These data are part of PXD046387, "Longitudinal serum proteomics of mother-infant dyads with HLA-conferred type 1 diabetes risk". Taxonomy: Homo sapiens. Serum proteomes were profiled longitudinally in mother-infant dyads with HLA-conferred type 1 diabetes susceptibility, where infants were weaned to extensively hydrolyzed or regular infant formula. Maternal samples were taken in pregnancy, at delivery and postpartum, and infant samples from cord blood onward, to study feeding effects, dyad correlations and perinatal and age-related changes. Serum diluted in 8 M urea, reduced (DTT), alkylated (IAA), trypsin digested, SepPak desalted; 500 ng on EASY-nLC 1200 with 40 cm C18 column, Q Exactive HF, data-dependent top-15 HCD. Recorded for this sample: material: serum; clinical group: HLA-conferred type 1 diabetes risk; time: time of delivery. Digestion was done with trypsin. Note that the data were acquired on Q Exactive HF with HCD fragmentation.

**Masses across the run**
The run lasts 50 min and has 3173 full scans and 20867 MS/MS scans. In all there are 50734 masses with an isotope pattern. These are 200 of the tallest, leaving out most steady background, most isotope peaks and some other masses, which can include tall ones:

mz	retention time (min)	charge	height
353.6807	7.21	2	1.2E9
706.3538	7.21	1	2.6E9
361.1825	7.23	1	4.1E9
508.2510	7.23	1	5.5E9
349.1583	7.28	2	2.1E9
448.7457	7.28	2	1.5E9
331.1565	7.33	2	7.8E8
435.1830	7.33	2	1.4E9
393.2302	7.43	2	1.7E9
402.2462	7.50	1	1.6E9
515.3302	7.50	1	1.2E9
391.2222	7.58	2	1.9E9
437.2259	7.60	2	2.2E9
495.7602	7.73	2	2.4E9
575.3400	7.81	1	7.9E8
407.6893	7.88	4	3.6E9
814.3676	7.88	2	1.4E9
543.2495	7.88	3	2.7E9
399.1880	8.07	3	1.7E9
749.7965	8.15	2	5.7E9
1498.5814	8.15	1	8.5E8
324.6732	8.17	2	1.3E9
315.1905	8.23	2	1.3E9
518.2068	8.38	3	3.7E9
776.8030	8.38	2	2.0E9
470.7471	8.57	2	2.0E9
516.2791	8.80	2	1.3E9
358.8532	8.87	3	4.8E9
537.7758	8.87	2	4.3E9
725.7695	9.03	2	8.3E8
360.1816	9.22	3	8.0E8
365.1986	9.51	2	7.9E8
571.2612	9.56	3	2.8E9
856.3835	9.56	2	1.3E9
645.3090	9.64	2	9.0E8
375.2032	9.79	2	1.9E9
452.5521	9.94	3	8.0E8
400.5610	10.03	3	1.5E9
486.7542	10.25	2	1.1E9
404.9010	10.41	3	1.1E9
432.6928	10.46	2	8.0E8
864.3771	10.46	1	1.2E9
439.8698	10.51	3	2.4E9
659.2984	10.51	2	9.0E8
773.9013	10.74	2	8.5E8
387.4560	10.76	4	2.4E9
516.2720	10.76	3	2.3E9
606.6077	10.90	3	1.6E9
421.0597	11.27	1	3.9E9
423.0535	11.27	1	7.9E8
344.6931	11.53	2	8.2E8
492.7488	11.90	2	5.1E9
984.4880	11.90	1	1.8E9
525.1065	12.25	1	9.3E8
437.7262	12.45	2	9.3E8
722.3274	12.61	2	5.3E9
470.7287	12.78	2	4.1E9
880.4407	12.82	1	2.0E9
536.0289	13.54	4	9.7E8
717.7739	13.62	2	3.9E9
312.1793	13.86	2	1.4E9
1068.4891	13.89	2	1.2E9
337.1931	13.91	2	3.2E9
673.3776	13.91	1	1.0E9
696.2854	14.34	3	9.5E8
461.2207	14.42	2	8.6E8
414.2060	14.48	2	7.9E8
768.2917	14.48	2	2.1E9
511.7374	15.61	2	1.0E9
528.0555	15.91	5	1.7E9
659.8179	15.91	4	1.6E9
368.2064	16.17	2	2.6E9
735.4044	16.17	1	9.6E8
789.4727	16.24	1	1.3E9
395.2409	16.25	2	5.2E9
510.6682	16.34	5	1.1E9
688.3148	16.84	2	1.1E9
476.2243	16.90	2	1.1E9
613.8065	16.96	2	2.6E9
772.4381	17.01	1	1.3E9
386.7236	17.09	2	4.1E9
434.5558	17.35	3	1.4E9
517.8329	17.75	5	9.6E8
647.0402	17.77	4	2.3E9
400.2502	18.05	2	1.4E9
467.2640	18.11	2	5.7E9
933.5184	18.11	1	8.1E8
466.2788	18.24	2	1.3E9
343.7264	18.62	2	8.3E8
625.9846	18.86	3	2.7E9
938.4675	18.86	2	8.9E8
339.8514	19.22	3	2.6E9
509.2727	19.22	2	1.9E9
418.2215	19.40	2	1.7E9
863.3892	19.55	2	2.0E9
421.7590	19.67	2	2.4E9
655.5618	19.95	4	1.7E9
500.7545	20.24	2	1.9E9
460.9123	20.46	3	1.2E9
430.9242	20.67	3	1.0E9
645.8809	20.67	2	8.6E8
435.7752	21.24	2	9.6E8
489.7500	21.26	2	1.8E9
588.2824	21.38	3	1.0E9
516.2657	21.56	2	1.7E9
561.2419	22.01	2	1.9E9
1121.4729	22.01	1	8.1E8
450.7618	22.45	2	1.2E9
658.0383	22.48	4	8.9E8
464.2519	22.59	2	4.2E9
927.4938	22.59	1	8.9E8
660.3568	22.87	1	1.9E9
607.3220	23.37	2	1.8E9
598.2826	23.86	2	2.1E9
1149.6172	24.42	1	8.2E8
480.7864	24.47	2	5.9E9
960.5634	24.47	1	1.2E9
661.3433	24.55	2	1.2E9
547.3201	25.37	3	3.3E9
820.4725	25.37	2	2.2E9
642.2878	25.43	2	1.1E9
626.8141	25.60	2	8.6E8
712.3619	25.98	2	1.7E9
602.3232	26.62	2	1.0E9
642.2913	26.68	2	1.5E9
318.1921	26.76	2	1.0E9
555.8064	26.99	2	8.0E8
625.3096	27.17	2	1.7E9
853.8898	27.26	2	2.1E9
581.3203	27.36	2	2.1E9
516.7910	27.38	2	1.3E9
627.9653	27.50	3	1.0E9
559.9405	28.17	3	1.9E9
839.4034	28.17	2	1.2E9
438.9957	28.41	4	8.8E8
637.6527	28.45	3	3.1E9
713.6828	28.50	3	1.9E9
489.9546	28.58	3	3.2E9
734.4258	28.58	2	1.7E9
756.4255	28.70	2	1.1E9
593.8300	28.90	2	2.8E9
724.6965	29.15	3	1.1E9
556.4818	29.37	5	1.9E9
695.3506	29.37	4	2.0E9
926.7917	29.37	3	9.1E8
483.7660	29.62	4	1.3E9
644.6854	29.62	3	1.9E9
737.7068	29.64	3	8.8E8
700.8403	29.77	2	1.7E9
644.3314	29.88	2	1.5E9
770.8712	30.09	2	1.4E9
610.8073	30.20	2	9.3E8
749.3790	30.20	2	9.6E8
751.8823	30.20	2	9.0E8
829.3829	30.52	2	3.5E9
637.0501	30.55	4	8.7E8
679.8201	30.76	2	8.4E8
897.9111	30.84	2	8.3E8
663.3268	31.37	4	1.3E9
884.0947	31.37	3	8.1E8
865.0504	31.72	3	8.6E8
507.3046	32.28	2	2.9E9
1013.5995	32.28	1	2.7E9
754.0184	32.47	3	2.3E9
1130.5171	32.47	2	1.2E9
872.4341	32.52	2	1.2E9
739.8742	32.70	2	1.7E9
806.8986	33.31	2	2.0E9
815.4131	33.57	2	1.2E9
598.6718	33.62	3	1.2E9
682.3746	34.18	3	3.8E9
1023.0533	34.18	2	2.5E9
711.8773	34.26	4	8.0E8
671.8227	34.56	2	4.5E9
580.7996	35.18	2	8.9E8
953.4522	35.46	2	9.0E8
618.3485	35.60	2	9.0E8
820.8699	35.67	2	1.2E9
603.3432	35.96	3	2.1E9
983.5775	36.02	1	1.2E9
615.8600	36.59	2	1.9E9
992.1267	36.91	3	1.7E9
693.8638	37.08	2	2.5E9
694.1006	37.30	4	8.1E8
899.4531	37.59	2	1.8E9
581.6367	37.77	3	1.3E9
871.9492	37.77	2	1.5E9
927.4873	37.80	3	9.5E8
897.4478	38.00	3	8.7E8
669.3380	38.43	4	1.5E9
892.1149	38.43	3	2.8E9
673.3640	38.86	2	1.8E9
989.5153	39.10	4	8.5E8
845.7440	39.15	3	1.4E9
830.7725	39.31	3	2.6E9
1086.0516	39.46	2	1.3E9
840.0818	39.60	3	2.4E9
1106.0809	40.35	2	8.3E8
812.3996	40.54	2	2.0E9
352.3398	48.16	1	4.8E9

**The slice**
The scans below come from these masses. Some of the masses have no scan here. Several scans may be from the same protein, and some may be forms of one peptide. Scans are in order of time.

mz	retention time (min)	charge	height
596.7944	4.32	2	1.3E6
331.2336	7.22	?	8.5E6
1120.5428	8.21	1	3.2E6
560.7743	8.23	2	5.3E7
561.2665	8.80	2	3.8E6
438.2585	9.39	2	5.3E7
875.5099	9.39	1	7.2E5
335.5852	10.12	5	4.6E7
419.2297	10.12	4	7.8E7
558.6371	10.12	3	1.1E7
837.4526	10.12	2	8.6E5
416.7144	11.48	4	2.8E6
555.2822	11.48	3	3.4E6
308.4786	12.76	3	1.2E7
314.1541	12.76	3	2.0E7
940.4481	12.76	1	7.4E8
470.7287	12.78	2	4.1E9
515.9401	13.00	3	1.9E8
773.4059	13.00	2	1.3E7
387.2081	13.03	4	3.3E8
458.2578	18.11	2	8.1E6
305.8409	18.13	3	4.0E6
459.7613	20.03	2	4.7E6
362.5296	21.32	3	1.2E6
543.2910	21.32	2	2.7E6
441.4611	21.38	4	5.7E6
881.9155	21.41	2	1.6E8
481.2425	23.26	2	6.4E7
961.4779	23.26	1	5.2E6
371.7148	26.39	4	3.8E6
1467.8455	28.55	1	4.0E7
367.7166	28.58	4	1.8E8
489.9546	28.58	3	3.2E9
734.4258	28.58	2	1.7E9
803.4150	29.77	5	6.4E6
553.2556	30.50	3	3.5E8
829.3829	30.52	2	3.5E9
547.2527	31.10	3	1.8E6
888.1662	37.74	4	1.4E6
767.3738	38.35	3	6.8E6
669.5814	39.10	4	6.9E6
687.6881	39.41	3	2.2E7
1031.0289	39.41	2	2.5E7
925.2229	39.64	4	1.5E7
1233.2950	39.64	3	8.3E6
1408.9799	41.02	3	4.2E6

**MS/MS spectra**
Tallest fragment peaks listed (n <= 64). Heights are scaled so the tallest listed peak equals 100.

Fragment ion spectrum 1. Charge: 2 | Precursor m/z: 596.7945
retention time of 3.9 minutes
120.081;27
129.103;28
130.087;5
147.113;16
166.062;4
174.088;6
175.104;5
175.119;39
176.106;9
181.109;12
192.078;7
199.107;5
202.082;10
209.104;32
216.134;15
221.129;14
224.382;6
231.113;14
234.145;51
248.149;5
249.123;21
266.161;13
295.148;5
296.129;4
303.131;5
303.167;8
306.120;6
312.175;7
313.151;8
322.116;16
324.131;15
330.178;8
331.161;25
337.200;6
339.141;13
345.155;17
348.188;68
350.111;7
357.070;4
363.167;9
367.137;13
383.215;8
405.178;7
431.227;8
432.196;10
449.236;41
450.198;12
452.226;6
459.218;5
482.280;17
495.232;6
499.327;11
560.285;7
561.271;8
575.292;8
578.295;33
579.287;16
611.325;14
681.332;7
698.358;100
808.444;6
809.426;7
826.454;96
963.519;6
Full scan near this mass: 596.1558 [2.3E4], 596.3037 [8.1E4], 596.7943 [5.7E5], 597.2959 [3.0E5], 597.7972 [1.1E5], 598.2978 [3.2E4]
Peptide: [+43.0058]-DAHKSEVAHR
Match probability: 80%
Runners-up: none
From: Albumin (ALB, P02768), if the peptide is right
Explained peaks:
- y1, 175.119
- a2, 202.082
- y2-NH3, 295.148
- y2, 312.175
- int AHK, 337.200
- a3, 339.141
- b3, 367.137
- y3, 383.215
- y4, 482.280
- b4, 495.232
- y5, 611.325
- y6-NH3, 681.332
- y6, 698.358
- y7-H2O, 808.444
- y7-NH3, 809.426
- y7, 826.454
- y8, 963.519

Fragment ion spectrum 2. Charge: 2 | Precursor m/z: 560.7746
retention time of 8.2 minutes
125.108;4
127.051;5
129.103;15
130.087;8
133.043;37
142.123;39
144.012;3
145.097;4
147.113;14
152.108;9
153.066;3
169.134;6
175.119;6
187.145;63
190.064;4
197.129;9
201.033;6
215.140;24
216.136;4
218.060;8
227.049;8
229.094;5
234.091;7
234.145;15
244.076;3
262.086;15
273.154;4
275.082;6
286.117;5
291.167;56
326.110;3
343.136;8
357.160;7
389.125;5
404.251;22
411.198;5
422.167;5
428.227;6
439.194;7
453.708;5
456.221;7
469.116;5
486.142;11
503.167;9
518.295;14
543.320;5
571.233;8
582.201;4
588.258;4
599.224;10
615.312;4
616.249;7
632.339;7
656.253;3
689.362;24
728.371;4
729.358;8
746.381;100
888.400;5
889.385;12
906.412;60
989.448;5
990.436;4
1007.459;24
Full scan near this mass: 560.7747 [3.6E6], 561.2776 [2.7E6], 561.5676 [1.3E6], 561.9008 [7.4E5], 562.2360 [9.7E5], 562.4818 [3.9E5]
Peptide: ITC[+57.0215]GGNNIGSK
Match probability: 99%
Runners-up: none
From: Immunoglobulin lambda variable 3-21 (IGLV3-21, P80748) (or a close relative)
Explained peaks:
- y1-H2O, 129.103
- y1-NH3, 130.087
- C(cam) immonium, 133.043
- y1, 147.113
- a2, 187.145
- int C[+57.0215]G-CO, 190.064
- b2-H2O, 197.129
- b2, 215.140
- y2-H2O, 216.136
- int C[+57.0215]G, 218.060
- int NN, 229.094
- int TC[+57.0215]-CO, 234.091
- y2, 234.145
- int TC[+57.0215]-H2O, 244.076
- int TC[+57.0215], 262.086
- y3-H2O, 273.154
- int C[+57.0215]GG, 275.082
- int GNN, 286.117
- y3, 291.167
- int GGNN, 343.136
- b3-H2O, 357.160
- int C[+57.0215]GGN, 389.125
- y4, 404.251
- y9²⁺, 453.708
- y5, 518.295
- y6-NH3, 615.312
- y6, 632.339
- y7, 689.362
- y8-H2O, 728.371
- y8-NH3, 729.358
- y8, 746.381
- y9-H2O, 888.400
- y9-NH3, 889.385
- y9, 906.412
- y10-H2O, 989.448
- y10-NH3, 990.436
- y10, 1007.459

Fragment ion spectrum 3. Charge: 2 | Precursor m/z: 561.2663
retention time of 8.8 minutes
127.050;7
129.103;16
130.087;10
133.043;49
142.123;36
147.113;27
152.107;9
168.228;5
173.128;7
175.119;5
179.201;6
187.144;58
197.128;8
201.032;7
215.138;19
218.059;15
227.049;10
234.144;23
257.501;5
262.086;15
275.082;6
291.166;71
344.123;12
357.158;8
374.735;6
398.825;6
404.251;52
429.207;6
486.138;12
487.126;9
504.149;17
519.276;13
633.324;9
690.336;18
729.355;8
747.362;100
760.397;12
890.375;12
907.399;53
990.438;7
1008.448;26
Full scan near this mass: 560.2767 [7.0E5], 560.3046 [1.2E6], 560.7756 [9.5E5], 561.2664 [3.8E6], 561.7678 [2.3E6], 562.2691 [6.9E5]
Relative to scan 2, the neutral mass is about 0.98 Da heavier. Recurring here: scan 2's b2, y1, y2, y3 and y4. Shifted by that mass: scan 2's y5 to 519.276, y6 to 633.324, y7 to 690.336, y8 to 747.362, y9 to 907.399.
Peptide: ITC[+57.0215]GGNN[+0.9840]IGSK
Match probability: 95%
Runners-up: none
From: Immunoglobulin lambda variable 3-21 (IGLV3-21, P80748) (or a close relative)
Explained peaks:
- y1-H2O, 129.103
- y1-NH3, 130.087
- C(cam) immonium, 133.043
- y1, 147.113
- a2, 187.144
- b2-H2O, 197.128
- b2, 215.138
- int C[+57.0215]G, 218.059
- y2, 234.144
- int TC[+57.0215], 262.086
- int C[+57.0215]GG, 275.082
- y3, 291.166
- b3-H2O, 357.158
- y4, 404.251
- y5, 519.276
- y6, 633.324
- y7, 690.336
- y8-H2O, 729.355
- y8, 747.362
- y9-NH3, 890.375
- y9, 907.399
- y10-H2O, 990.438
- y10, 1008.448

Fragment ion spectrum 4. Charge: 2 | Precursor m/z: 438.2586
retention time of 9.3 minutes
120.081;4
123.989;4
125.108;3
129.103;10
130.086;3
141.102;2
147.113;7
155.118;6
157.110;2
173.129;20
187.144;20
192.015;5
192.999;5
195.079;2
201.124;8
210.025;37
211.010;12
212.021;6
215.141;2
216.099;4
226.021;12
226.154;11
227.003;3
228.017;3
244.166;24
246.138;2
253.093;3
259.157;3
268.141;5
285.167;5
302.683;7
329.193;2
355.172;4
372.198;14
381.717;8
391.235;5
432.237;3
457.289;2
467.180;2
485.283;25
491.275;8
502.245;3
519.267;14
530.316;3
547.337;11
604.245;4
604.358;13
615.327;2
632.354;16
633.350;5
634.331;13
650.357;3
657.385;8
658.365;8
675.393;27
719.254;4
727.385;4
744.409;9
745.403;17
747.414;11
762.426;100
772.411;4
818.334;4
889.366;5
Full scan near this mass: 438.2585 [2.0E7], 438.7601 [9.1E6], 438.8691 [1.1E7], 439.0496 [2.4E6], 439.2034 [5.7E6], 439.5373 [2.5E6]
Peptide: LSQRFPK
Match probability: 99%
Runners-up: none
From: Albumin (ALB, P02768)
Explained peaks:
- F immonium, 120.081
- y1-H2O, 129.103
- y1-NH3, 130.086
- y1, 147.113
- a2, 173.129
- b2, 201.124
- int SQ, 216.099
- y2-H2O, 226.154
- y2, 244.166
- int QR, 285.167
- int SQR, 372.198
- y6²⁺, 381.717
- y3, 391.235
- int QRF, 432.237
- a4, 457.289
- b4, 485.283
- int SQRF, 519.267
- y4, 547.337
- a5, 604.358
- b5-NH3, 615.327
- b5, 632.354
- y5-NH3, 658.365
- y5, 675.393
- y6-H2O, 744.409
- y6-NH3, 745.403
- y6, 762.426

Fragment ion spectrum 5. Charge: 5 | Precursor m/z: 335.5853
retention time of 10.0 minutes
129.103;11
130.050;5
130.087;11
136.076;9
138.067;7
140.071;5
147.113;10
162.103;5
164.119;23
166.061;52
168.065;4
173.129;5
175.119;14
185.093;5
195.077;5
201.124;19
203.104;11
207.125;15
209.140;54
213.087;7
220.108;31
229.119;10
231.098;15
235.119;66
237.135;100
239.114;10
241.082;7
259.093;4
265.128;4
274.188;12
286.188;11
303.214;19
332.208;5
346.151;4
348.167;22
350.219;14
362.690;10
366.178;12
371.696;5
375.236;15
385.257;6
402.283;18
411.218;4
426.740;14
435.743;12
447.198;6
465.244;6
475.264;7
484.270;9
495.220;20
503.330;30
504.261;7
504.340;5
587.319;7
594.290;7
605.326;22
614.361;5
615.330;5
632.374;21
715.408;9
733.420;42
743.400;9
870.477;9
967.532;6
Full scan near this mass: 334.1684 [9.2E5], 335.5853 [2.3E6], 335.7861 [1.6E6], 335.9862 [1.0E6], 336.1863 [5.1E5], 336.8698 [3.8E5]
Peptide: LVHVEEPHTETVRK
Match probability: 99%
Runners-up: none
From: Alpha-2-macroglobulin (A2M, P01023)
Explained peaks:
- y1-H2O, 129.103
- y1-NH3, 130.087
- y1, 147.113
- y2-NH3, 286.188
- y2, 303.214
- b3-H2O, 332.208
- int HVE-H2O, 348.167
- b3, 350.219
- int HVE, 366.178
- y3-NH3, 385.257
- y3, 402.283
- y7-H2O²⁺, 426.740
- y7²⁺, 435.743
- int VHVE, 465.244
- y8-H2O²⁺, 475.264
- y8²⁺, 484.270
- int HVEE, 495.220
- y4, 503.330
- y5-H2O, 614.361
- y5, 632.374
- y6-H2O, 715.408
- y6, 733.420
- y7, 870.477
- y8, 967.532

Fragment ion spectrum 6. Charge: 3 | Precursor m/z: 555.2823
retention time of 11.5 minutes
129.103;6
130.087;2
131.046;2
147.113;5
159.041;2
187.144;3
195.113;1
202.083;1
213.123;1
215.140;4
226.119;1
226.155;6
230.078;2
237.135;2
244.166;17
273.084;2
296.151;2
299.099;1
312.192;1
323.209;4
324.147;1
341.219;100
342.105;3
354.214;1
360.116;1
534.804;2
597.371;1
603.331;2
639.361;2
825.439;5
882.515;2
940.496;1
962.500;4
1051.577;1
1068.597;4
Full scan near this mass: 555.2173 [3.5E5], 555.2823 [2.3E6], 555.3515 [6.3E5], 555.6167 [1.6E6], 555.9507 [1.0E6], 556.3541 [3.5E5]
Peptide: [+43.0058]-DNSVHWERPQKPK
Match probability: 90%
Runners-up: none
From: Alpha-2-macroglobulin (A2M, P01023)
Explained peaks:
- y1-H2O, 129.103
- y1-NH3, 130.087
- a1, 131.046
- y1, 147.113
- b1, 159.041
- y2-H2O, 226.155
- y2, 244.166
- b2, 273.084
- b3-H2O, 342.105
- int PQK, 354.214
- b3, 360.116
- y8²⁺, 534.804
- y5, 597.371
- y9²⁺, 603.331
- y7, 882.515
- y8-NH3, 1051.577
- y8, 1068.597

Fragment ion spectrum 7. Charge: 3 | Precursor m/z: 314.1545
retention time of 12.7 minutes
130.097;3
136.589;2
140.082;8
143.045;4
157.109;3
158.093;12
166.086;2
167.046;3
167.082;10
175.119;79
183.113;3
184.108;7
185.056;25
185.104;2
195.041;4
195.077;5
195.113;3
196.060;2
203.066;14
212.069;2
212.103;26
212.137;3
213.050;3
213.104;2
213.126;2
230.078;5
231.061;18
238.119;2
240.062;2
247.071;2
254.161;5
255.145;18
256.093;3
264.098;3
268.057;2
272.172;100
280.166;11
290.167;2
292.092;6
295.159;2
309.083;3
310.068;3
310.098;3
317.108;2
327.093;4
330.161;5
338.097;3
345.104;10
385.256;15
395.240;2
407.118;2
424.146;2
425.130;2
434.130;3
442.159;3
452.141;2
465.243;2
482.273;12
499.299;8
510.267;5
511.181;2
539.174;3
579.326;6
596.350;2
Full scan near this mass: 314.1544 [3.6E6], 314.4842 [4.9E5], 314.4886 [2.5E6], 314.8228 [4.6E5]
Peptide: DDNPNLPR
Match probability: 99%
Runners-up: none
From: Albumin (ALB, P02768)
Explained peaks:
- y2²⁺, 136.589
- y1-H2O, 157.109
- y1-NH3, 158.093
- y1, 175.119
- int NP-CO, 184.108
- a2, 203.066
- int NP, 212.103
- b2-H2O, 213.050
- int DN, 230.078
- b2, 231.061
- y2-H2O, 254.161
- y2-NH3, 255.145
- y2, 272.172
- y5-NH3²⁺, 290.167
- a3, 317.108
- b3-H2O, 327.093
- b3, 345.104
- y3, 385.256
- b4-H2O, 424.146
- b4-NH3, 425.130
- b4, 442.159
- y4-NH3, 482.273
- y4, 499.299
- b5-NH3, 539.174
- y5-NH3, 579.326
- y5, 596.350

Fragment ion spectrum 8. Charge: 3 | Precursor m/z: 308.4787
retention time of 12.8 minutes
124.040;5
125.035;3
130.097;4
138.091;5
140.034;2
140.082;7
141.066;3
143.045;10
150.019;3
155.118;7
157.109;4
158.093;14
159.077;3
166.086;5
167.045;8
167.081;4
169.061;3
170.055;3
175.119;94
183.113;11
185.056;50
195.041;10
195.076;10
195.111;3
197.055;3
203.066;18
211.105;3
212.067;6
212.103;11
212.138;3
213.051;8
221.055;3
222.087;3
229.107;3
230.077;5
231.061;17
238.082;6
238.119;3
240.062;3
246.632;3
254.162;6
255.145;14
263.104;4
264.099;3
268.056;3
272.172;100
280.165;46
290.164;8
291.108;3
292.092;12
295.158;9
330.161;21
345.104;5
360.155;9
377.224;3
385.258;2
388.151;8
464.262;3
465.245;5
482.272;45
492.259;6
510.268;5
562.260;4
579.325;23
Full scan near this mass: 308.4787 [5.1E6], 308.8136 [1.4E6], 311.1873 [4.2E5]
Compared with scan 7, this peptide measures about 17.03 Da lighter. Recurring here: that scan's b2, b3, y1, y2 and y3. Moved by the same mass: scan 7's y4 to 482.272, y5 to 579.325.
Peptide: DDNPN[-17.0265]LPR
Match probability: 75%
Runners-up: none
From: Albumin (ALB, P02768), if the peptide is right
Explained peaks:
- y1-H2O, 157.109
- y1-NH3, 158.093
- int PN[-17.0265]-CO, 167.081
- y1, 175.119
- int PN[-17.0265], 195.076
- a2, 203.066
- int NP, 212.103
- b2-H2O, 213.051
- int DN, 230.077
- b2, 231.061
- y2-H2O, 254.162
- y2-NH3, 255.145
- y2, 272.172
- y5²⁺, 290.164
- b3, 345.104
- y3, 385.258
- y4-H2O, 464.262
- y4-NH3, 465.245
- y4, 482.272
- y5, 579.325

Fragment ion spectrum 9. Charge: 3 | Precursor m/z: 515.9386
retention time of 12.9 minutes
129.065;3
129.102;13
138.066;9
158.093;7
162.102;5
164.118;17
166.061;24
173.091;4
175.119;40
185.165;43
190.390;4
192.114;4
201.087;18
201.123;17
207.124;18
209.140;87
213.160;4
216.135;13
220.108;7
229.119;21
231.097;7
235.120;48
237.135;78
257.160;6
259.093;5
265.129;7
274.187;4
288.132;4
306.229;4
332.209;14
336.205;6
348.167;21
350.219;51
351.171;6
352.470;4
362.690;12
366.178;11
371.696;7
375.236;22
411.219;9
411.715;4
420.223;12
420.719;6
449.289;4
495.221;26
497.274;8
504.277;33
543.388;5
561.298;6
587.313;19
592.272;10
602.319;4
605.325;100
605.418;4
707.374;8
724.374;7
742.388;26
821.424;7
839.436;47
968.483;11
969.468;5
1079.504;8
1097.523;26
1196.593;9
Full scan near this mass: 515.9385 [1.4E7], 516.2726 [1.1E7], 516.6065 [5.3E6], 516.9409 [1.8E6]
Against scan 5, the neutral mass is about 128.10 Da lighter. Recurring here: scan 5's b3. Moved by the same mass: that scan's y2 to 175.119 (y1 here), y3 to 274.187 (y2 here), y4 to 375.236 (y3 here), y5 to 504.277 (y4 here), y6 to 605.325 (y5 here).
Peptide: LVHVEEPHTETVR
Match probability: 99%
Runners-up: none
From: Alpha-2-macroglobulin (A2M, P01023)
Explained peaks:
- y1-NH3, 158.093
- y1, 175.119
- a2, 185.165
- int TV, 201.123
- int PH-CO, 207.124
- int VH-CO, 209.140
- b2, 213.160
- int VE, 229.119
- int TE, 231.097
- int PH, 235.120
- int VH, 237.135
- y2-NH3, 257.160
- int EE, 259.093
- y2, 274.187
- b3-H2O, 332.209
- int VHV, 336.205
- int HVE-H2O, 348.167
- b3, 350.219
- y6-H2O²⁺, 362.690
- int HVE, 366.178
- y6²⁺, 371.696
- y3, 375.236
- y7-H2O²⁺, 411.219
- y7²⁺, 420.223
- b4, 449.289
- int HVEE, 495.221
- y4, 504.277
- y5-H2O, 587.313
- y5, 605.325
- b6, 707.374
- y6-H2O, 724.374
- y6, 742.388
- y7-H2O, 821.424
- y7, 839.436
- y8, 968.483
- y9-H2O, 1079.504
- y9, 1097.523
- y10, 1196.593

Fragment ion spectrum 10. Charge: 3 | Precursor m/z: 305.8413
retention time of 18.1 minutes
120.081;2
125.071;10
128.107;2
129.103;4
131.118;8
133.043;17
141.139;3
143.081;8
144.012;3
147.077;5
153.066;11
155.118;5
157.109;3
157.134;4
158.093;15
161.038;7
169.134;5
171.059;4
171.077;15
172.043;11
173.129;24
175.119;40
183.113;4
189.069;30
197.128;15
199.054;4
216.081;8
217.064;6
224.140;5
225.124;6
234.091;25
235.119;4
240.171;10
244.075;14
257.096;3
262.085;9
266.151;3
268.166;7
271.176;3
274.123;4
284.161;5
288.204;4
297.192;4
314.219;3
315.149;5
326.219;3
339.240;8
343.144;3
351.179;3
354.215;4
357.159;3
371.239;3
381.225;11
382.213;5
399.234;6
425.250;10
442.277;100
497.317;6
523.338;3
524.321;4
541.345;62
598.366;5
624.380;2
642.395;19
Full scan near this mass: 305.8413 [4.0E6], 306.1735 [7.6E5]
Peptide: LC[+57.0215]TVAT[-18.0106]LR
Match probability: 90%
Runners-up: none
From: Albumin (ALB, P02768)
Explained peaks:
- C(cam) immonium, 133.043
- y1-H2O, 157.109
- y1-NH3, 158.093
- int T[-18.0106]L-CO, 169.134
- y1, 175.119
- int T[-18.0106]L, 197.128
- int C[+57.0215]T-CO, 234.091
- int C[+57.0215]T-H2O, 244.075
- int C[+57.0215]T, 262.085
- int AT[-18.0106]L, 268.166
- y5²⁺, 271.176
- b2, 274.123
- y2, 288.204
- y3-NH3, 354.215
- b3-H2O, 357.159
- y3, 371.239
- y4-NH3, 425.250
- y4, 442.277
- y5-H2O, 523.338
- y5-NH3, 524.321
- y5, 541.345
- y6-H2O, 624.380
- y6, 642.395

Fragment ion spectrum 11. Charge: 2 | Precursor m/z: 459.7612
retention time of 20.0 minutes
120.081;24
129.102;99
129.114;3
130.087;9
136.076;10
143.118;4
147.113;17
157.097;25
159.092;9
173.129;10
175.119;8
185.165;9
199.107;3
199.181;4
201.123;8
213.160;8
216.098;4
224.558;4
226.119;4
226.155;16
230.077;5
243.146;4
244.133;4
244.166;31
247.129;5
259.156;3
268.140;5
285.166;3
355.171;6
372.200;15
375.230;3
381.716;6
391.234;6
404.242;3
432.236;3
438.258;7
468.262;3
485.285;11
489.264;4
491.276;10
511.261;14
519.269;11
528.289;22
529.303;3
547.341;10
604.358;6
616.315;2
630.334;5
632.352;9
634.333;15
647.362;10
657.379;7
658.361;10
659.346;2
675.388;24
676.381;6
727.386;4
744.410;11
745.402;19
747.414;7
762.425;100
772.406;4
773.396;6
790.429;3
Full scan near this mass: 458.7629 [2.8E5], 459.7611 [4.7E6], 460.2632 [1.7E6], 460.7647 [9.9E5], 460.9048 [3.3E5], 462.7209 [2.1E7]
Against scan 4, the neutral mass is about 43.01 Da heavier. The peaks in common include scan 4's y1, y2, y3, y4, y5, y6 and y6²⁺. Moved by the same mass: that scan's b2 to 244.133, b4 to 528.289.
Peptide: [+43.0058]-LSQRFPK
Match probability: 90%
Runners-up: none
From: Albumin (ALB, P02768)
Explained peaks:
- F immonium, 120.081
- a1, 129.102
- R immonium, 129.114
- y1-NH3, 130.087
- y1, 147.113
- b1, 157.097
- int SQ, 216.098
- b2-H2O, 226.119
- y2-H2O, 226.155
- b2, 244.133
- y2, 244.166
- int QR, 285.166
- int SQR, 372.200
- y6²⁺, 381.716
- y3, 391.234
- int QRF, 432.236
- b4-NH3, 511.261
- int SQRF, 519.269
- b4, 528.289
- y4, 547.341
- y5-NH3, 658.361
- y5, 675.388
- y6-H2O, 744.410
- y6-NH3, 745.402
- y6, 762.425
- b6, 772.406

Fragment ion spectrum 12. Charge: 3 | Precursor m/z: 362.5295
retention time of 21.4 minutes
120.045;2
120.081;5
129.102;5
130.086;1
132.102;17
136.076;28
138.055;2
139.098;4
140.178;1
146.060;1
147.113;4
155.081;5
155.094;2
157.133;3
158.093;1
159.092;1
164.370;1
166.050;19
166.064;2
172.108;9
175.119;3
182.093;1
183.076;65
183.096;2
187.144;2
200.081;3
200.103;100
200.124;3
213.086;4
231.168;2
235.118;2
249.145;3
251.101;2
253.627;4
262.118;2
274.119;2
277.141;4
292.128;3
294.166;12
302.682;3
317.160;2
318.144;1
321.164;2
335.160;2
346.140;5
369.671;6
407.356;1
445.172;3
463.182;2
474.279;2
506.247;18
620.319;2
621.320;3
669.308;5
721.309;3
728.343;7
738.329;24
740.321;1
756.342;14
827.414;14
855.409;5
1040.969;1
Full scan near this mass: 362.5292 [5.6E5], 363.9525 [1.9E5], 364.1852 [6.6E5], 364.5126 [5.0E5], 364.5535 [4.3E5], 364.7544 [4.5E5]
Peptide: RHPDYSVVL
Match probability: 99%
Runners-up: none
From: Albumin (ALB, P02768)
Explained peaks:
- y1, 132.102
- Y immonium, 136.076
- y2, 231.168
- b4²⁺, 253.627
- b2-NH3, 277.141
- b2, 294.166
- b5²⁺, 335.160
- b6-H2O²⁺, 369.671
- int PDYS, 463.182
- b4, 506.247
- b5, 669.308
- a6, 728.343
- b6-H2O, 738.329
- b6, 756.342
- a7, 827.414
- b7, 855.409

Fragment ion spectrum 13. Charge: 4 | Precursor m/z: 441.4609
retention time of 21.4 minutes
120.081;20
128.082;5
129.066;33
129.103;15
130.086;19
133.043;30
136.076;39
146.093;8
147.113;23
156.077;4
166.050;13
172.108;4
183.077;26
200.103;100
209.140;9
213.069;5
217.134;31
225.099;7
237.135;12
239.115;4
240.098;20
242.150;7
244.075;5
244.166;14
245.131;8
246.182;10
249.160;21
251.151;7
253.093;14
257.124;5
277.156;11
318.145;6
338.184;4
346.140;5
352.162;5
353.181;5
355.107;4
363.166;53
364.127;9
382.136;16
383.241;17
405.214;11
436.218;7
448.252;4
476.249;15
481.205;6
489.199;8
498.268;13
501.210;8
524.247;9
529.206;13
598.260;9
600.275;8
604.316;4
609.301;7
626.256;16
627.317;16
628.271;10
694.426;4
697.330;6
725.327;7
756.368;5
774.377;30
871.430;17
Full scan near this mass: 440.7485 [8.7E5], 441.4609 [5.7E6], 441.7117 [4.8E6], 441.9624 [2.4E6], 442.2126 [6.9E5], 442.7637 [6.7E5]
Peptide: AQYLQQC[+57.0215]PFEDHVK
Match probability: 99%
Runners-up: none
From: Albumin (ALB, P02768)
Explained peaks:
- F immonium, 120.081
- y1-H2O, 129.103
- y1-NH3, 130.086
- C(cam) immonium, 133.043
- Y immonium, 136.076
- y1, 147.113
- a2, 172.108
- b2-NH3, 183.077
- b2, 200.103
- int HV-CO, 209.140
- int PF-CO, 217.134
- int DH-CO, 225.099
- int HV, 237.135
- int LQ, 242.150
- int PF, 245.131
- y2, 246.182
- int YL-CO, 249.160
- int DH, 253.093
- int QQ, 257.124
- int YL, 277.156
- b3-NH3, 346.140
- int DHV, 352.162
- b3, 363.166
- int EDH-H2O, 364.127
- int EDH, 382.136
- y3, 383.241
- int QYL, 405.214
- y7²⁺, 436.218
- b4, 476.249
- int EDHV, 481.205
- int PFED, 489.199
- y4, 498.268
- int FEDH, 529.206
- b5, 604.316
- y5-H2O, 609.301
- int PFEDH, 626.256
- y5, 627.317
- int PFEDHV, 725.327
- y6-H2O, 756.368
- y6, 774.377
- y7, 871.430

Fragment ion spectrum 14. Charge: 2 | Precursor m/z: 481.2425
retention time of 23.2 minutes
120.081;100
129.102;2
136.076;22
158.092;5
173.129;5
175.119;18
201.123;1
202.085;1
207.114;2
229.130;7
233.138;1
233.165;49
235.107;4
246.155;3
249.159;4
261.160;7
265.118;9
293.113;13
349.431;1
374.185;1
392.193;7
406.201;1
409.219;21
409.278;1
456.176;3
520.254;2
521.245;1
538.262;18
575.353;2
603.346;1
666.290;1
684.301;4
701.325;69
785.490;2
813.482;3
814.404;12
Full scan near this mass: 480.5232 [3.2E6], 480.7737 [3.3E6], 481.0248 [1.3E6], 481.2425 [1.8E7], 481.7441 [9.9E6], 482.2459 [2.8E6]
Peptide: FLYEYAR
Match probability: 99%
Runners-up: none
From: Albumin (ALB, P02768)
Explained peaks:
- F immonium, 120.081
- Y immonium, 136.076
- y1-NH3, 158.092
- y1, 175.119
- int YA-CO, 207.114
- y2-NH3, 229.130
- a2, 233.165
- int YA, 235.107
- y2, 246.155
- b2, 261.160
- int YE-CO, 265.118
- int YE, 293.113
- y3-NH3, 392.193
- y3, 409.219
- int YEY, 456.176
- y4-H2O, 520.254
- y4, 538.262
- y5-NH3, 684.301
- y5, 701.325
- y6, 814.404

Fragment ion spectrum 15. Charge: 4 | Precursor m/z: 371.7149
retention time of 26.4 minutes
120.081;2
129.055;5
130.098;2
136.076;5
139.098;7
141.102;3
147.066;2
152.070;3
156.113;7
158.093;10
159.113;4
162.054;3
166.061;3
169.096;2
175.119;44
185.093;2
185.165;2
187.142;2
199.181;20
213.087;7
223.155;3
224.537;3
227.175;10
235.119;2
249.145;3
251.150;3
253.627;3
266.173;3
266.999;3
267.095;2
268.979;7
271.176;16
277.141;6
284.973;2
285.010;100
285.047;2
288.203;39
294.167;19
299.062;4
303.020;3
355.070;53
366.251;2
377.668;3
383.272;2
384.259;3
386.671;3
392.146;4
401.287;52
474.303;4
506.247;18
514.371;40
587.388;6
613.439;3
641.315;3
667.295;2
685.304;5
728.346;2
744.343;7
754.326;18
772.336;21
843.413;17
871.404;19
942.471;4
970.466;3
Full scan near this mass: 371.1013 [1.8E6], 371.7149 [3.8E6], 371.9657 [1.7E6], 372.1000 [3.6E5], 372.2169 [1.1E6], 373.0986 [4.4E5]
Peptide: none found

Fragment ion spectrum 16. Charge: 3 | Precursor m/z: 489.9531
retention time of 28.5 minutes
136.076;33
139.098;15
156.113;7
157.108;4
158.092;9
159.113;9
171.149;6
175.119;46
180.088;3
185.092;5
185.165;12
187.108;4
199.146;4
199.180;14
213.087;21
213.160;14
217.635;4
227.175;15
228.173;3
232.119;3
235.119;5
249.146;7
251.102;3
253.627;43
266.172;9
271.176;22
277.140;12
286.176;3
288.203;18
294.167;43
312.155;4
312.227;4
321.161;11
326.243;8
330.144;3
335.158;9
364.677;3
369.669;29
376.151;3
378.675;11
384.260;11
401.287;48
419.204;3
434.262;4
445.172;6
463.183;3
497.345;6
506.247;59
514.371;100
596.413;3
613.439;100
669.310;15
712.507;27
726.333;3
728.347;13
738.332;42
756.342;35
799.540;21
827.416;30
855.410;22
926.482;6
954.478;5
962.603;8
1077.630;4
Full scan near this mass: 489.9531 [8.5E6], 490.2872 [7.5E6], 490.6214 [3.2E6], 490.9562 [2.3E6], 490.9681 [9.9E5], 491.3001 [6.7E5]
Relative to scan 12, this peptide measures about 382.27 Da heavier. Shared peaks include that scan's b2, b4, b4²⁺, b5, b5²⁺, b6 and b7. Shifted by that mass: scan 12's y1 to 514.371 (y4 here), y2 to 613.439 (y5 here).
Peptide: RHPDYSVVLLLR
Match probability: 99%
Runners-up: none
From: Albumin (ALB, P02768)
Explained peaks:
- Y immonium, 136.076
- y1-H2O, 157.108
- y1-NH3, 158.092
- int VV-CO, 171.149
- y1, 175.119
- int PD-CO, 185.092
- int VL-CO, 185.165
- b3-H2O²⁺, 187.108
- int VV, 199.146
- int LL-CO, 199.180
- int PD, 213.087
- int VL, 213.160
- int LL, 227.175
- int HP, 235.119
- int YS, 251.102
- b4²⁺, 253.627
- a2, 266.172
- y2-NH3, 271.176
- b2-NH3, 277.140
- int SVV, 286.176
- y2, 288.203
- b2, 294.167
- int VVL, 312.227
- int VLL, 326.243
- b5²⁺, 335.158
- b6-H2O²⁺, 369.669
- int PDY, 376.151
- b6²⁺, 378.675
- y3-NH3, 384.260
- y3, 401.287
- b7-H2O²⁺, 419.204
- int PDYS, 463.183
- y4-NH3, 497.345
- b4, 506.247
- y4, 514.371
- y5-NH3, 596.413
- y5, 613.439
- b5, 669.310
- y6, 712.507
- a6, 728.347
- b6-H2O, 738.332
- b6, 756.342
- y7, 799.540
- a7, 827.416
- b7, 855.410
- a8, 926.482
- b8, 954.478
- y8, 962.603
- y9, 1077.630

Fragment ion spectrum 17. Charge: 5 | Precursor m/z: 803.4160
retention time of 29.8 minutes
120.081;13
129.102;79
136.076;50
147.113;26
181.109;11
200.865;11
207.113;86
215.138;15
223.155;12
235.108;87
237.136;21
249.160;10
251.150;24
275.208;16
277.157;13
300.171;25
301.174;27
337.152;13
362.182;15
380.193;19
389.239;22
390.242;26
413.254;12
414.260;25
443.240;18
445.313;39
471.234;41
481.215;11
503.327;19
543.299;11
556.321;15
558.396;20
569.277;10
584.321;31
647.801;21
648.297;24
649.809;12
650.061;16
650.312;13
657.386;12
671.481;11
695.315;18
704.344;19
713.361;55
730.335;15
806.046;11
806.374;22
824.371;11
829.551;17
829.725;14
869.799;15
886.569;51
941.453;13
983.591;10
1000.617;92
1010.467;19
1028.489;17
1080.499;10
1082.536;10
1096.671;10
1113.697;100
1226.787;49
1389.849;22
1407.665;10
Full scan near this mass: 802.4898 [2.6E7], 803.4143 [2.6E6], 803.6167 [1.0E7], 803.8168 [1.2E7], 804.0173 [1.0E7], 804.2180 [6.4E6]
Peptide: SFVHLEPMSHELPC[+57.0215]GHTQTVQAHYILNGGTLLGLKK
Match probability: 99%
Runners-up: none
From: Alpha-2-macroglobulin (A2M, P01023)
Explained peaks:
- F immonium, 120.081
- y1-H2O, 129.102
- Y immonium, 136.076
- y1, 147.113
- a2, 207.113
- int TL, 215.138
- int HL-CO, 223.155
- b2, 235.108
- int VH, 237.136
- int YI-CO, 249.160
- int HL, 251.150
- y2, 275.208
- int YI, 277.157
- int HLE-H2O, 362.182
- int HLE, 380.193
- int YIL, 390.242
- a4, 443.240
- y4, 445.313
- b4, 471.234
- a5, 556.321
- y5, 558.396
- b5, 584.321
- b11²⁺, 647.801
- b11²⁺ M+1, 648.297
- y6, 671.481
- int PMSHEL, 695.315
- b12²⁺, 704.344
- b6, 713.361
- b19³⁺, 730.335
- b21³⁺, 806.046
- b21³⁺ M+1, 806.374
- y8, 829.551
- b22³⁺, 829.725
- y9, 886.569
- b8, 941.453
- y10-NH3, 983.591
- y10, 1000.617
- b9-H2O, 1010.467
- b9, 1028.489
- y11-NH3, 1096.671
- y11, 1113.697
- y12, 1226.787
- y13, 1389.849
- b12, 1407.665

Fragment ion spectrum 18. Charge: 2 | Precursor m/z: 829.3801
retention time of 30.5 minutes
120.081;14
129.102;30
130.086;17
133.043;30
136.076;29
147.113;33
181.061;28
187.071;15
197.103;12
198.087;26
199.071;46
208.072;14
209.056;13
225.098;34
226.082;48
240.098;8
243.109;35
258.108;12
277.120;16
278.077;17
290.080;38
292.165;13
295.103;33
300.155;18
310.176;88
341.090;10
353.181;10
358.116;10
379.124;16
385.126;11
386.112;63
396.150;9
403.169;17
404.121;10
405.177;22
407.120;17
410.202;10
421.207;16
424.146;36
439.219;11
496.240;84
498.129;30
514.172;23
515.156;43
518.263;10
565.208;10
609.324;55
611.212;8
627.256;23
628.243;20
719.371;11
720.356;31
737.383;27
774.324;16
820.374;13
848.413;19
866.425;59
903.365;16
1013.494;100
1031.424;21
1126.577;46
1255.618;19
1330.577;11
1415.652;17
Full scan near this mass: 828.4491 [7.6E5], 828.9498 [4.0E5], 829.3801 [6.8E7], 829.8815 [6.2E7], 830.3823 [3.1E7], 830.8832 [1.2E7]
Peptide: QNC[+57.0215]ELFEQLGEYK
Match probability: 99%
Runners-up: none
From: Albumin (ALB, P02768)
Explained peaks:
- F immonium, 120.081
- y1-H2O, 129.102
- y1-NH3, 130.086
- C(cam) immonium, 133.043
- Y immonium, 136.076
- y1, 147.113
- int GE, 187.071
- b2-H2O, 225.098
- b2-NH3, 226.082
- int EQ-H2O, 240.098
- b2, 243.109
- int EQ, 258.108
- int FE, 277.120
- int C[+57.0215]E, 290.080
- y2-H2O, 292.165
- int LGE, 300.155
- y2, 310.176
- b3-H2O, 385.126
- b3-NH3, 386.112
- int NC[+57.0215]E, 404.121
- int FEQ, 405.177
- y3-H2O, 421.207
- y3, 439.219
- y4, 496.240
- b4-H2O, 514.172
- b4-NH3, 515.156
- int LFEQ, 518.263
- y5, 609.324
- b5-H2O, 627.256
- b5-NH3, 628.243
- y6-H2O, 719.371
- y6-NH3, 720.356
- y6, 737.383
- b6-H2O, 774.324
- precursor-H2O²⁺, 820.374
- y7-H2O, 848.413
- y7, 866.425
- b7-H2O, 903.365
- y8, 1013.494
- b8-H2O, 1031.424
- y9, 1126.577
- y10, 1255.618
- b11-H2O, 1330.577
- y11, 1415.652

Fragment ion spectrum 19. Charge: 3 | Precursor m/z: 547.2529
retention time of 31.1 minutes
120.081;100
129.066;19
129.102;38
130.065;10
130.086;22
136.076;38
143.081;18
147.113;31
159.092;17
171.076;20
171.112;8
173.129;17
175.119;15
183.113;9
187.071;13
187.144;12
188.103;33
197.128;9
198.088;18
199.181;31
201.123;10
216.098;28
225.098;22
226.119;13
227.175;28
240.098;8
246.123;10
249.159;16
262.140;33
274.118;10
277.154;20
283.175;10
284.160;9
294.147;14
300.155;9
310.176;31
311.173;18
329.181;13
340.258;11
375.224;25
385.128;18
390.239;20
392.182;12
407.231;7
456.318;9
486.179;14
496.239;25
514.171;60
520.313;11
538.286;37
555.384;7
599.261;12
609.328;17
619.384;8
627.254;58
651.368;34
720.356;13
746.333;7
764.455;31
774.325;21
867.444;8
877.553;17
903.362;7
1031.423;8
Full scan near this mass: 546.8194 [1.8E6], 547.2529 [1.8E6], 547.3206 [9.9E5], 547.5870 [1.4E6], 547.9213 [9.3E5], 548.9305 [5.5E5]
Against scan 18, the neutral mass is about 18.01 Da lighter. The peaks in common include that scan's y1, y2, y4 and y5.
Peptide: QNC[+57.0215]ELFE[-18.0106]QLGEYK
Match probability: 50%
Runners-up: QNC[+57.0215]E[-18.0106]LFEQLGEYK 35%
Localization is not certain.
From: Albumin (ALB, P02768)
Explained peaks for the leading candidate:
- F immonium, 120.081
- y1-H2O, 129.102
- y1-NH3, 130.086
- Y immonium, 136.076
- y1, 147.113
- b2-H2O, 225.098
- int LGE, 300.155
- y2, 310.176
- b3-H2O, 385.128
- y4, 496.239
- b4-H2O, 514.171
- y5, 609.328
- b5-H2O, 627.254
- y6-NH3, 720.356
- b6-H2O, 774.325
- b7, 903.362
- b8, 1031.423

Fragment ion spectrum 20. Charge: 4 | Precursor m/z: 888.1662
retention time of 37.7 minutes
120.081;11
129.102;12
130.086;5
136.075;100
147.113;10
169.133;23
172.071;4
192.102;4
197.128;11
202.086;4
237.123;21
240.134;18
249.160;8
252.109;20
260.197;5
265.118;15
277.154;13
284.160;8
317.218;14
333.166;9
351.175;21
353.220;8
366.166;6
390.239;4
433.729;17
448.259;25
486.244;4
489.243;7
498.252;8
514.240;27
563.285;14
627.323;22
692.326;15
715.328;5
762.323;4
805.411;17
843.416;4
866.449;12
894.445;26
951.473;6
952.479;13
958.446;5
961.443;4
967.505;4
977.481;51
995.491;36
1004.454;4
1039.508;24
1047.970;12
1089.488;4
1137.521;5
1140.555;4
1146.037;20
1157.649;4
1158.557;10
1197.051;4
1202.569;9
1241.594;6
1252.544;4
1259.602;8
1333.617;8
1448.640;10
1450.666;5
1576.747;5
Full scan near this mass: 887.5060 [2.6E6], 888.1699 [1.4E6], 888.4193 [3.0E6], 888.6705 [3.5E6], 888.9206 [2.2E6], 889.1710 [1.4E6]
Peptide: HNVYIN[-17.0265]GITYTPVSSTNEKDMYSFLEDMGLK
Match probability: 70%
Runners-up: none
From: Alpha-2-macroglobulin (A2M, P01023), if the peptide is right
Explained peaks:
- F immonium, 120.081
- y1-H2O, 129.102
- y1-NH3, 130.086
- Y immonium, 136.075
- y1, 147.113
- int PV-CO, 169.133
- int PV, 197.128
- int TY-CO, 237.123
- int YI-CO, 249.160
- b2, 252.109
- y2, 260.197
- int TY, 265.118
- int YI, 277.154
- int PVS, 284.160
- y3, 317.218
- b3-H2O, 333.166
- b3, 351.175
- int TYT, 366.166
- y4, 448.259
- a4, 486.244
- b9-H2O²⁺, 489.243
- b9²⁺, 498.252
- b4, 514.240
- y5, 563.285
- b5, 627.323
- y6, 692.326
- y7, 805.411
- a8, 866.449
- b8, 894.445
- y8, 952.479
- a9, 967.505
- b9-H2O, 977.481
- b9, 995.491
- y17²⁺, 1004.454
- y9, 1039.508
- y18²⁺, 1047.970
- y20-NH3²⁺, 1137.521
- b10-H2O, 1140.555
- y20²⁺, 1146.037
- b10, 1158.557
- y10, 1202.569
- b11-H2O, 1241.594
- b11, 1259.602
- y11, 1333.617
- y12, 1448.640
- y13, 1576.747

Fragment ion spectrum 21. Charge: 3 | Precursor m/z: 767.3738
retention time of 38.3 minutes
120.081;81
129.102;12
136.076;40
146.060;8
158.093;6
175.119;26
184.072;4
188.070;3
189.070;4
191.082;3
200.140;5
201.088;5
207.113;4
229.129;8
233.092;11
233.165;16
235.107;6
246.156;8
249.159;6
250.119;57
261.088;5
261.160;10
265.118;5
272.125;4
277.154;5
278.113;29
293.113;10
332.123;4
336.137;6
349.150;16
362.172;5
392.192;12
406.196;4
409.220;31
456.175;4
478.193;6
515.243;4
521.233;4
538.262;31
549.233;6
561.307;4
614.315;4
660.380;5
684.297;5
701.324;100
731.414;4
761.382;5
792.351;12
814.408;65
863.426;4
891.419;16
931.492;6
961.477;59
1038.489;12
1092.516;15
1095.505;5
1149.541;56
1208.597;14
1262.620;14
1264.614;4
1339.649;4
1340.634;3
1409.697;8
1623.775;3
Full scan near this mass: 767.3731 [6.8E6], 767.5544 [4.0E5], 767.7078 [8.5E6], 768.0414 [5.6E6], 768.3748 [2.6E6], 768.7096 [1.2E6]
Compared with scan 14, the neutral mass is about 1338.63 Da heavier. Recurring here: scan 14's y1, y2, y3, y4, y5 and y6.
Peptide: NYAEAKDVFLGMFLYEYAR
Match probability: 99%
Runners-up: none
From: Albumin (ALB, P02768)
Explained peaks:
- F immonium, 120.081
- Y immonium, 136.076
- y1-NH3, 158.093
- y1, 175.119
- int GM, 189.070
- int AK, 200.140
- int AE, 201.088
- int YA-CO, 207.113
- y2-NH3, 229.129
- int FL-CO, 233.165
- int YA, 235.107
- y2, 246.156
- int LY-CO, 249.159
- a2, 250.119
- b2-NH3, 261.088
- int FL, 261.160
- int YE-CO, 265.118
- int AEA, 272.125
- int LY, 277.154
- b2, 278.113
- int YE, 293.113
- b3-NH3, 332.123
- int GMF, 336.137
- b3, 349.150
- int DVF, 362.172
- y3-NH3, 392.192
- int LYE, 406.196
- y3, 409.220
- int YEY, 456.175
- b4, 478.193
- y4-NH3, 521.233
- y4, 538.262
- b5, 549.233
- y5-NH3, 684.297
- y5, 701.324
- b7, 792.351
- y6, 814.408
- a8, 863.426
- b8, 891.419
- y7, 961.477
- b9, 1038.489
- y8, 1092.516
- y9, 1149.541
- b11, 1208.597
- y10, 1262.620
- y11, 1409.697
- y13, 1623.775

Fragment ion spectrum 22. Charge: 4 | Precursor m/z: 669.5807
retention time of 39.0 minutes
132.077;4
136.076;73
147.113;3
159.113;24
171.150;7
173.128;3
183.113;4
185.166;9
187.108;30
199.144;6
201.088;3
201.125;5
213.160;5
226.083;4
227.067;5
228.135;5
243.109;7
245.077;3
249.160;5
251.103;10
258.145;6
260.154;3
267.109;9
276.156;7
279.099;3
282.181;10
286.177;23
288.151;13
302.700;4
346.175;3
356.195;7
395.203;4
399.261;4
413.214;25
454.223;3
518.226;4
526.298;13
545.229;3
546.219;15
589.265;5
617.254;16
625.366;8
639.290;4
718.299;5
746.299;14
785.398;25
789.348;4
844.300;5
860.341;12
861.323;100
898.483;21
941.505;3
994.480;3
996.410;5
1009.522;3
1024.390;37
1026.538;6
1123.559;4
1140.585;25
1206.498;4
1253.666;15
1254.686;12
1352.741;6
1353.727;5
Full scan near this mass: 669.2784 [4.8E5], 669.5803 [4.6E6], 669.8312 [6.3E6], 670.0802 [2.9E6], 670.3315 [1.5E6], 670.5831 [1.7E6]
Peptide: no peptide assigned

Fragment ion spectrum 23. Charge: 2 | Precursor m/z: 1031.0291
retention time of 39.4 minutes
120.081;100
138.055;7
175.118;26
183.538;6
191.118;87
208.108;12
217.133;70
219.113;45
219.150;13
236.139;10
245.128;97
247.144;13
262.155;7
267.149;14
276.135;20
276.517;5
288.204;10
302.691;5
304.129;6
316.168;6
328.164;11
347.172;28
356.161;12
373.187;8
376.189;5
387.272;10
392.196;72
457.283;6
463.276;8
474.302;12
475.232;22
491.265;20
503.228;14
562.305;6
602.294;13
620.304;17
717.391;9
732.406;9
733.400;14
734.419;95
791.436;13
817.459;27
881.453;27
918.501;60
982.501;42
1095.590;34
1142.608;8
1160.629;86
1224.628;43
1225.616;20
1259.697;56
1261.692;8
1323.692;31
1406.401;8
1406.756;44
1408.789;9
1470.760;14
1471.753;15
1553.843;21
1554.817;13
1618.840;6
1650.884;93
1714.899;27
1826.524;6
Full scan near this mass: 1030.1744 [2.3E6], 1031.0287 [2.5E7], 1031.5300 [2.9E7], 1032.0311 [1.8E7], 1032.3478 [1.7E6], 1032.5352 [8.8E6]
Peptide: AFQPFFVELTM[+15.9949]PYSVIR
Match probability: 99%
Runners-up: none
From: Alpha-2-macroglobulin (A2M, P01023) (or a close relative)
Explained peaks:
- F immonium, 120.081
- y1, 175.118
- a2, 191.118
- b2, 219.113
- y2, 288.204
- b3, 347.172
- int FQP, 373.187
- int FVE, 376.189
- y3, 387.272
- int PFF, 392.196
- y4-NH3, 457.283
- y4, 474.302
- int PFFV, 491.265
- int PFFVE, 620.304
- y6-NH3, 717.391
- y6, 734.419
- y7-CH4SO, 817.459
- y7, 881.453
- y8-CH4SO, 918.501
- y8, 982.501
- y9, 1095.590
- y10-CH4SO, 1160.629
- y10, 1224.628
- y11-CH4SO, 1259.697
- y11, 1323.692
- y12, 1470.760
- y12 M+1, 1471.753
- y13-CH4SO, 1553.843
- y14-CH4SO, 1650.884
- y14, 1714.899

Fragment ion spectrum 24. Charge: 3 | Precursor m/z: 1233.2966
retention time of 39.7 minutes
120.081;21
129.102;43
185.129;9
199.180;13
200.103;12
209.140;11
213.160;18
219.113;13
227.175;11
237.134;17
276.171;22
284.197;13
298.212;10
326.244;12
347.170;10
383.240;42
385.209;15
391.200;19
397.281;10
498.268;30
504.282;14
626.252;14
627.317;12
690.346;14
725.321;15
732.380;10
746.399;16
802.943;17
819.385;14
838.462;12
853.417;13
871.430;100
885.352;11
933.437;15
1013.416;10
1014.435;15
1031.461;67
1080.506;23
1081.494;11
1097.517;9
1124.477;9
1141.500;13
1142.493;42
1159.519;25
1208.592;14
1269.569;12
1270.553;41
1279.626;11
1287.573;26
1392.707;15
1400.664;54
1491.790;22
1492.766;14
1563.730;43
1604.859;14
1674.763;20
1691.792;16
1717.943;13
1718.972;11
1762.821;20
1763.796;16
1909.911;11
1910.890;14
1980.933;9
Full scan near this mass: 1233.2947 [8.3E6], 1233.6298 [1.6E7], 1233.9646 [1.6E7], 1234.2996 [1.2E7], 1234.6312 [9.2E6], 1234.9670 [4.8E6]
Against scan 13, the neutral mass is about 1935.05 Da heavier. Recurring here: that scan's y3, y4, y5 and y7.
Peptide: FKDLGEENFKALVLIAFAQYLQQC[+57.0215]PFEDHVK
Match probability: 99%
Runners-up: none
From: Albumin (ALB, P02768)
Explained peaks:
- F immonium, 120.081
- y1-H2O, 129.102
- int AL, 185.129
- int LI-CO, 199.180
- int AQ, 200.103
- int HV-CO, 209.140
- int LV, 213.160
- int AF, 219.113
- int LI, 227.175
- int HV, 237.134
- b2, 276.171
- int ALV, 284.197
- int LIA, 298.212
- int LVL, 326.244
- int FAQ, 347.170
- y3, 383.240
- b3, 391.200
- int ALVL, 397.281
- y4, 498.268
- b4, 504.282
- y5, 627.317
- b6, 690.346
- int PFEDHV, 725.321
- b13²⁺, 746.399
- b14²⁺, 802.943
- b7, 819.385
- y7-H2O, 853.417
- y7, 871.430
- b8, 933.437
- y8-NH3, 1014.435
- y8, 1031.461
- b9, 1080.506
- y9-H2O, 1141.500
- y9-NH3, 1142.493
- y9, 1159.519
- b10, 1208.592
- y10-H2O, 1269.569
- y10-NH3, 1270.553
- b11, 1279.626
- y10, 1287.573
- b12, 1392.707
- y11, 1400.664
- b13, 1491.790
- y12, 1563.730
- b14, 1604.859
- y13-NH3, 1674.763
- y13, 1691.792
- b15, 1717.943
- y14, 1762.821
- y15, 1909.911
- y16, 1980.933

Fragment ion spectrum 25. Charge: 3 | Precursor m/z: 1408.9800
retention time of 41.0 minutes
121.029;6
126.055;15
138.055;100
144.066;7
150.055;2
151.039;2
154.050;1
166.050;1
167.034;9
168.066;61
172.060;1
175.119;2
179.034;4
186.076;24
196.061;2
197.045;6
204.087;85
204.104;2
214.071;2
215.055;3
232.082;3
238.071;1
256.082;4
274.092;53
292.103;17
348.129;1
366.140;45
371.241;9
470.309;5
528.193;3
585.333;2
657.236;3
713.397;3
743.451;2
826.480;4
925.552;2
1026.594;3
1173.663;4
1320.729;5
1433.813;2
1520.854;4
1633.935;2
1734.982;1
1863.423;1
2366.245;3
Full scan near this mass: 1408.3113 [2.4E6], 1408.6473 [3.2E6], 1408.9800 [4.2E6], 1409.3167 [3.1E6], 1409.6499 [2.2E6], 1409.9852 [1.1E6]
Peptide: no peptide assigned

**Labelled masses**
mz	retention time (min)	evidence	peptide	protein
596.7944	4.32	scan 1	[+43.0058]-DAHKSEVAHR (uncertain)	ALB, if the peptide is right
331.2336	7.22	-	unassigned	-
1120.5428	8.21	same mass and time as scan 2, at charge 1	ITC[+57.0215]GGNNIGSK	IGLV3-21 (or a close relative)
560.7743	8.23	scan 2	ITC[+57.0215]GGNNIGSK	IGLV3-21 (or a close relative)
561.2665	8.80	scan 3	ITC[+57.0215]GGNN[+0.9840]IGSK	IGLV3-21 (or a close relative)
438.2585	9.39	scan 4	LSQRFPK	ALB
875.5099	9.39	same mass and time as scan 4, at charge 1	LSQRFPK	ALB
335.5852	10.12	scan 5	LVHVEEPHTETVRK	A2M
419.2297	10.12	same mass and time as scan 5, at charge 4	LVHVEEPHTETVRK	A2M
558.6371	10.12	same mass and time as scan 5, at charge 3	LVHVEEPHTETVRK	A2M
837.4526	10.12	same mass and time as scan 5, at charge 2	LVHVEEPHTETVRK	A2M
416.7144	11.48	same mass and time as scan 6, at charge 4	[+43.0058]-DNSVHWERPQKPK	A2M
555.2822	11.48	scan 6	[+43.0058]-DNSVHWERPQKPK	A2M
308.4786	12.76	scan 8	DDNPN[-17.0265]LPR (uncertain)	ALB, if the peptide is right
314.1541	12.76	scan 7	DDNPNLPR	ALB
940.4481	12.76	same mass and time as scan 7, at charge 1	DDNPNLPR	ALB
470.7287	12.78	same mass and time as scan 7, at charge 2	DDNPNLPR	ALB
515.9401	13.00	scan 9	LVHVEEPHTETVR	A2M
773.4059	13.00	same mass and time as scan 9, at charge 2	LVHVEEPHTETVR	A2M
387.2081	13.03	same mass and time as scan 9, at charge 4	LVHVEEPHTETVR	A2M
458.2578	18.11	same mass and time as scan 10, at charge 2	LC[+57.0215]TVAT[-18.0106]LR	ALB
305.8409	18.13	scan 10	LC[+57.0215]TVAT[-18.0106]LR	ALB
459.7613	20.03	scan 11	[+43.0058]-LSQRFPK	ALB
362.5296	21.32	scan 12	RHPDYSVVL	ALB
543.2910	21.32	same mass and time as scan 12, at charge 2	RHPDYSVVL	ALB
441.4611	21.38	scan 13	AQYLQQC[+57.0215]PFEDHVK	ALB
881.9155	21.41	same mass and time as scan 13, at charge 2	AQYLQQC[+57.0215]PFEDHVK	ALB
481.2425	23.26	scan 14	FLYEYAR	ALB
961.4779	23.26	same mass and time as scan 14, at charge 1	FLYEYAR	ALB
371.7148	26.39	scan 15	unassigned	-
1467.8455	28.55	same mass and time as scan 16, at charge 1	RHPDYSVVLLLR	ALB
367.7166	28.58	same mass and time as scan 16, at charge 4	RHPDYSVVLLLR	ALB
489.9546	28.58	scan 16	RHPDYSVVLLLR	ALB
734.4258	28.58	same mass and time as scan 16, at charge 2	RHPDYSVVLLLR	ALB
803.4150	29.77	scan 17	SFVHLEPMSHELPC[+57.0215]GHTQTVQAHYILNGGTLLGLKK	A2M
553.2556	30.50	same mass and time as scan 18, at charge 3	QNC[+57.0215]ELFEQLGEYK	ALB
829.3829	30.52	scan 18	QNC[+57.0215]ELFEQLGEYK	ALB
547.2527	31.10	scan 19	QNC[+57.0215]ELFE[-18.0106]QLGEYK (site uncertain)	ALB
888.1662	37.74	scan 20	HNVYIN[-17.0265]GITYTPVSSTNEKDMYSFLEDMGLK (uncertain)	A2M, if the peptide is right
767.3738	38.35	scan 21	NYAEAKDVFLGMFLYEYAR	ALB
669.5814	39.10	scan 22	unassigned	-
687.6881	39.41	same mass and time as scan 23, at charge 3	AFQPFFVELTM[+15.9949]PYSVIR	A2M (or a close relative)
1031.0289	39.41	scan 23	AFQPFFVELTM[+15.9949]PYSVIR	A2M (or a close relative)
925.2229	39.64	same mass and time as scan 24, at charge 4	FKDLGEENFKALVLIAFAQYLQQC[+57.0215]PFEDHVK	ALB
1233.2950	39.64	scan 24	FKDLGEENFKALVLIAFAQYLQQC[+57.0215]PFEDHVK	ALB
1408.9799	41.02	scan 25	unassigned	-

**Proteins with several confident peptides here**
- Scans 4, 7, 10, 11, 12, 13, 14, 16, 18, 19, 21 and 24: 10 peptides of Albumin (ALB, P02768). These scans cover residues 35-65, 98-105, 131-138, 243-249, 342-372 and 414-426 of its 609 residues. Scans 1 and 8 may belong here too.
- Scans 5, 6, 9, 17 and 23: 5 peptides of Alpha-2-macroglobulin (A2M, P01023). These scans cover residues 457-492, 720-733, 788-804 and 1178-1190 of its 1474 residues. 1 of the peptides could also come from a close relative. Scan 20 may belong here too.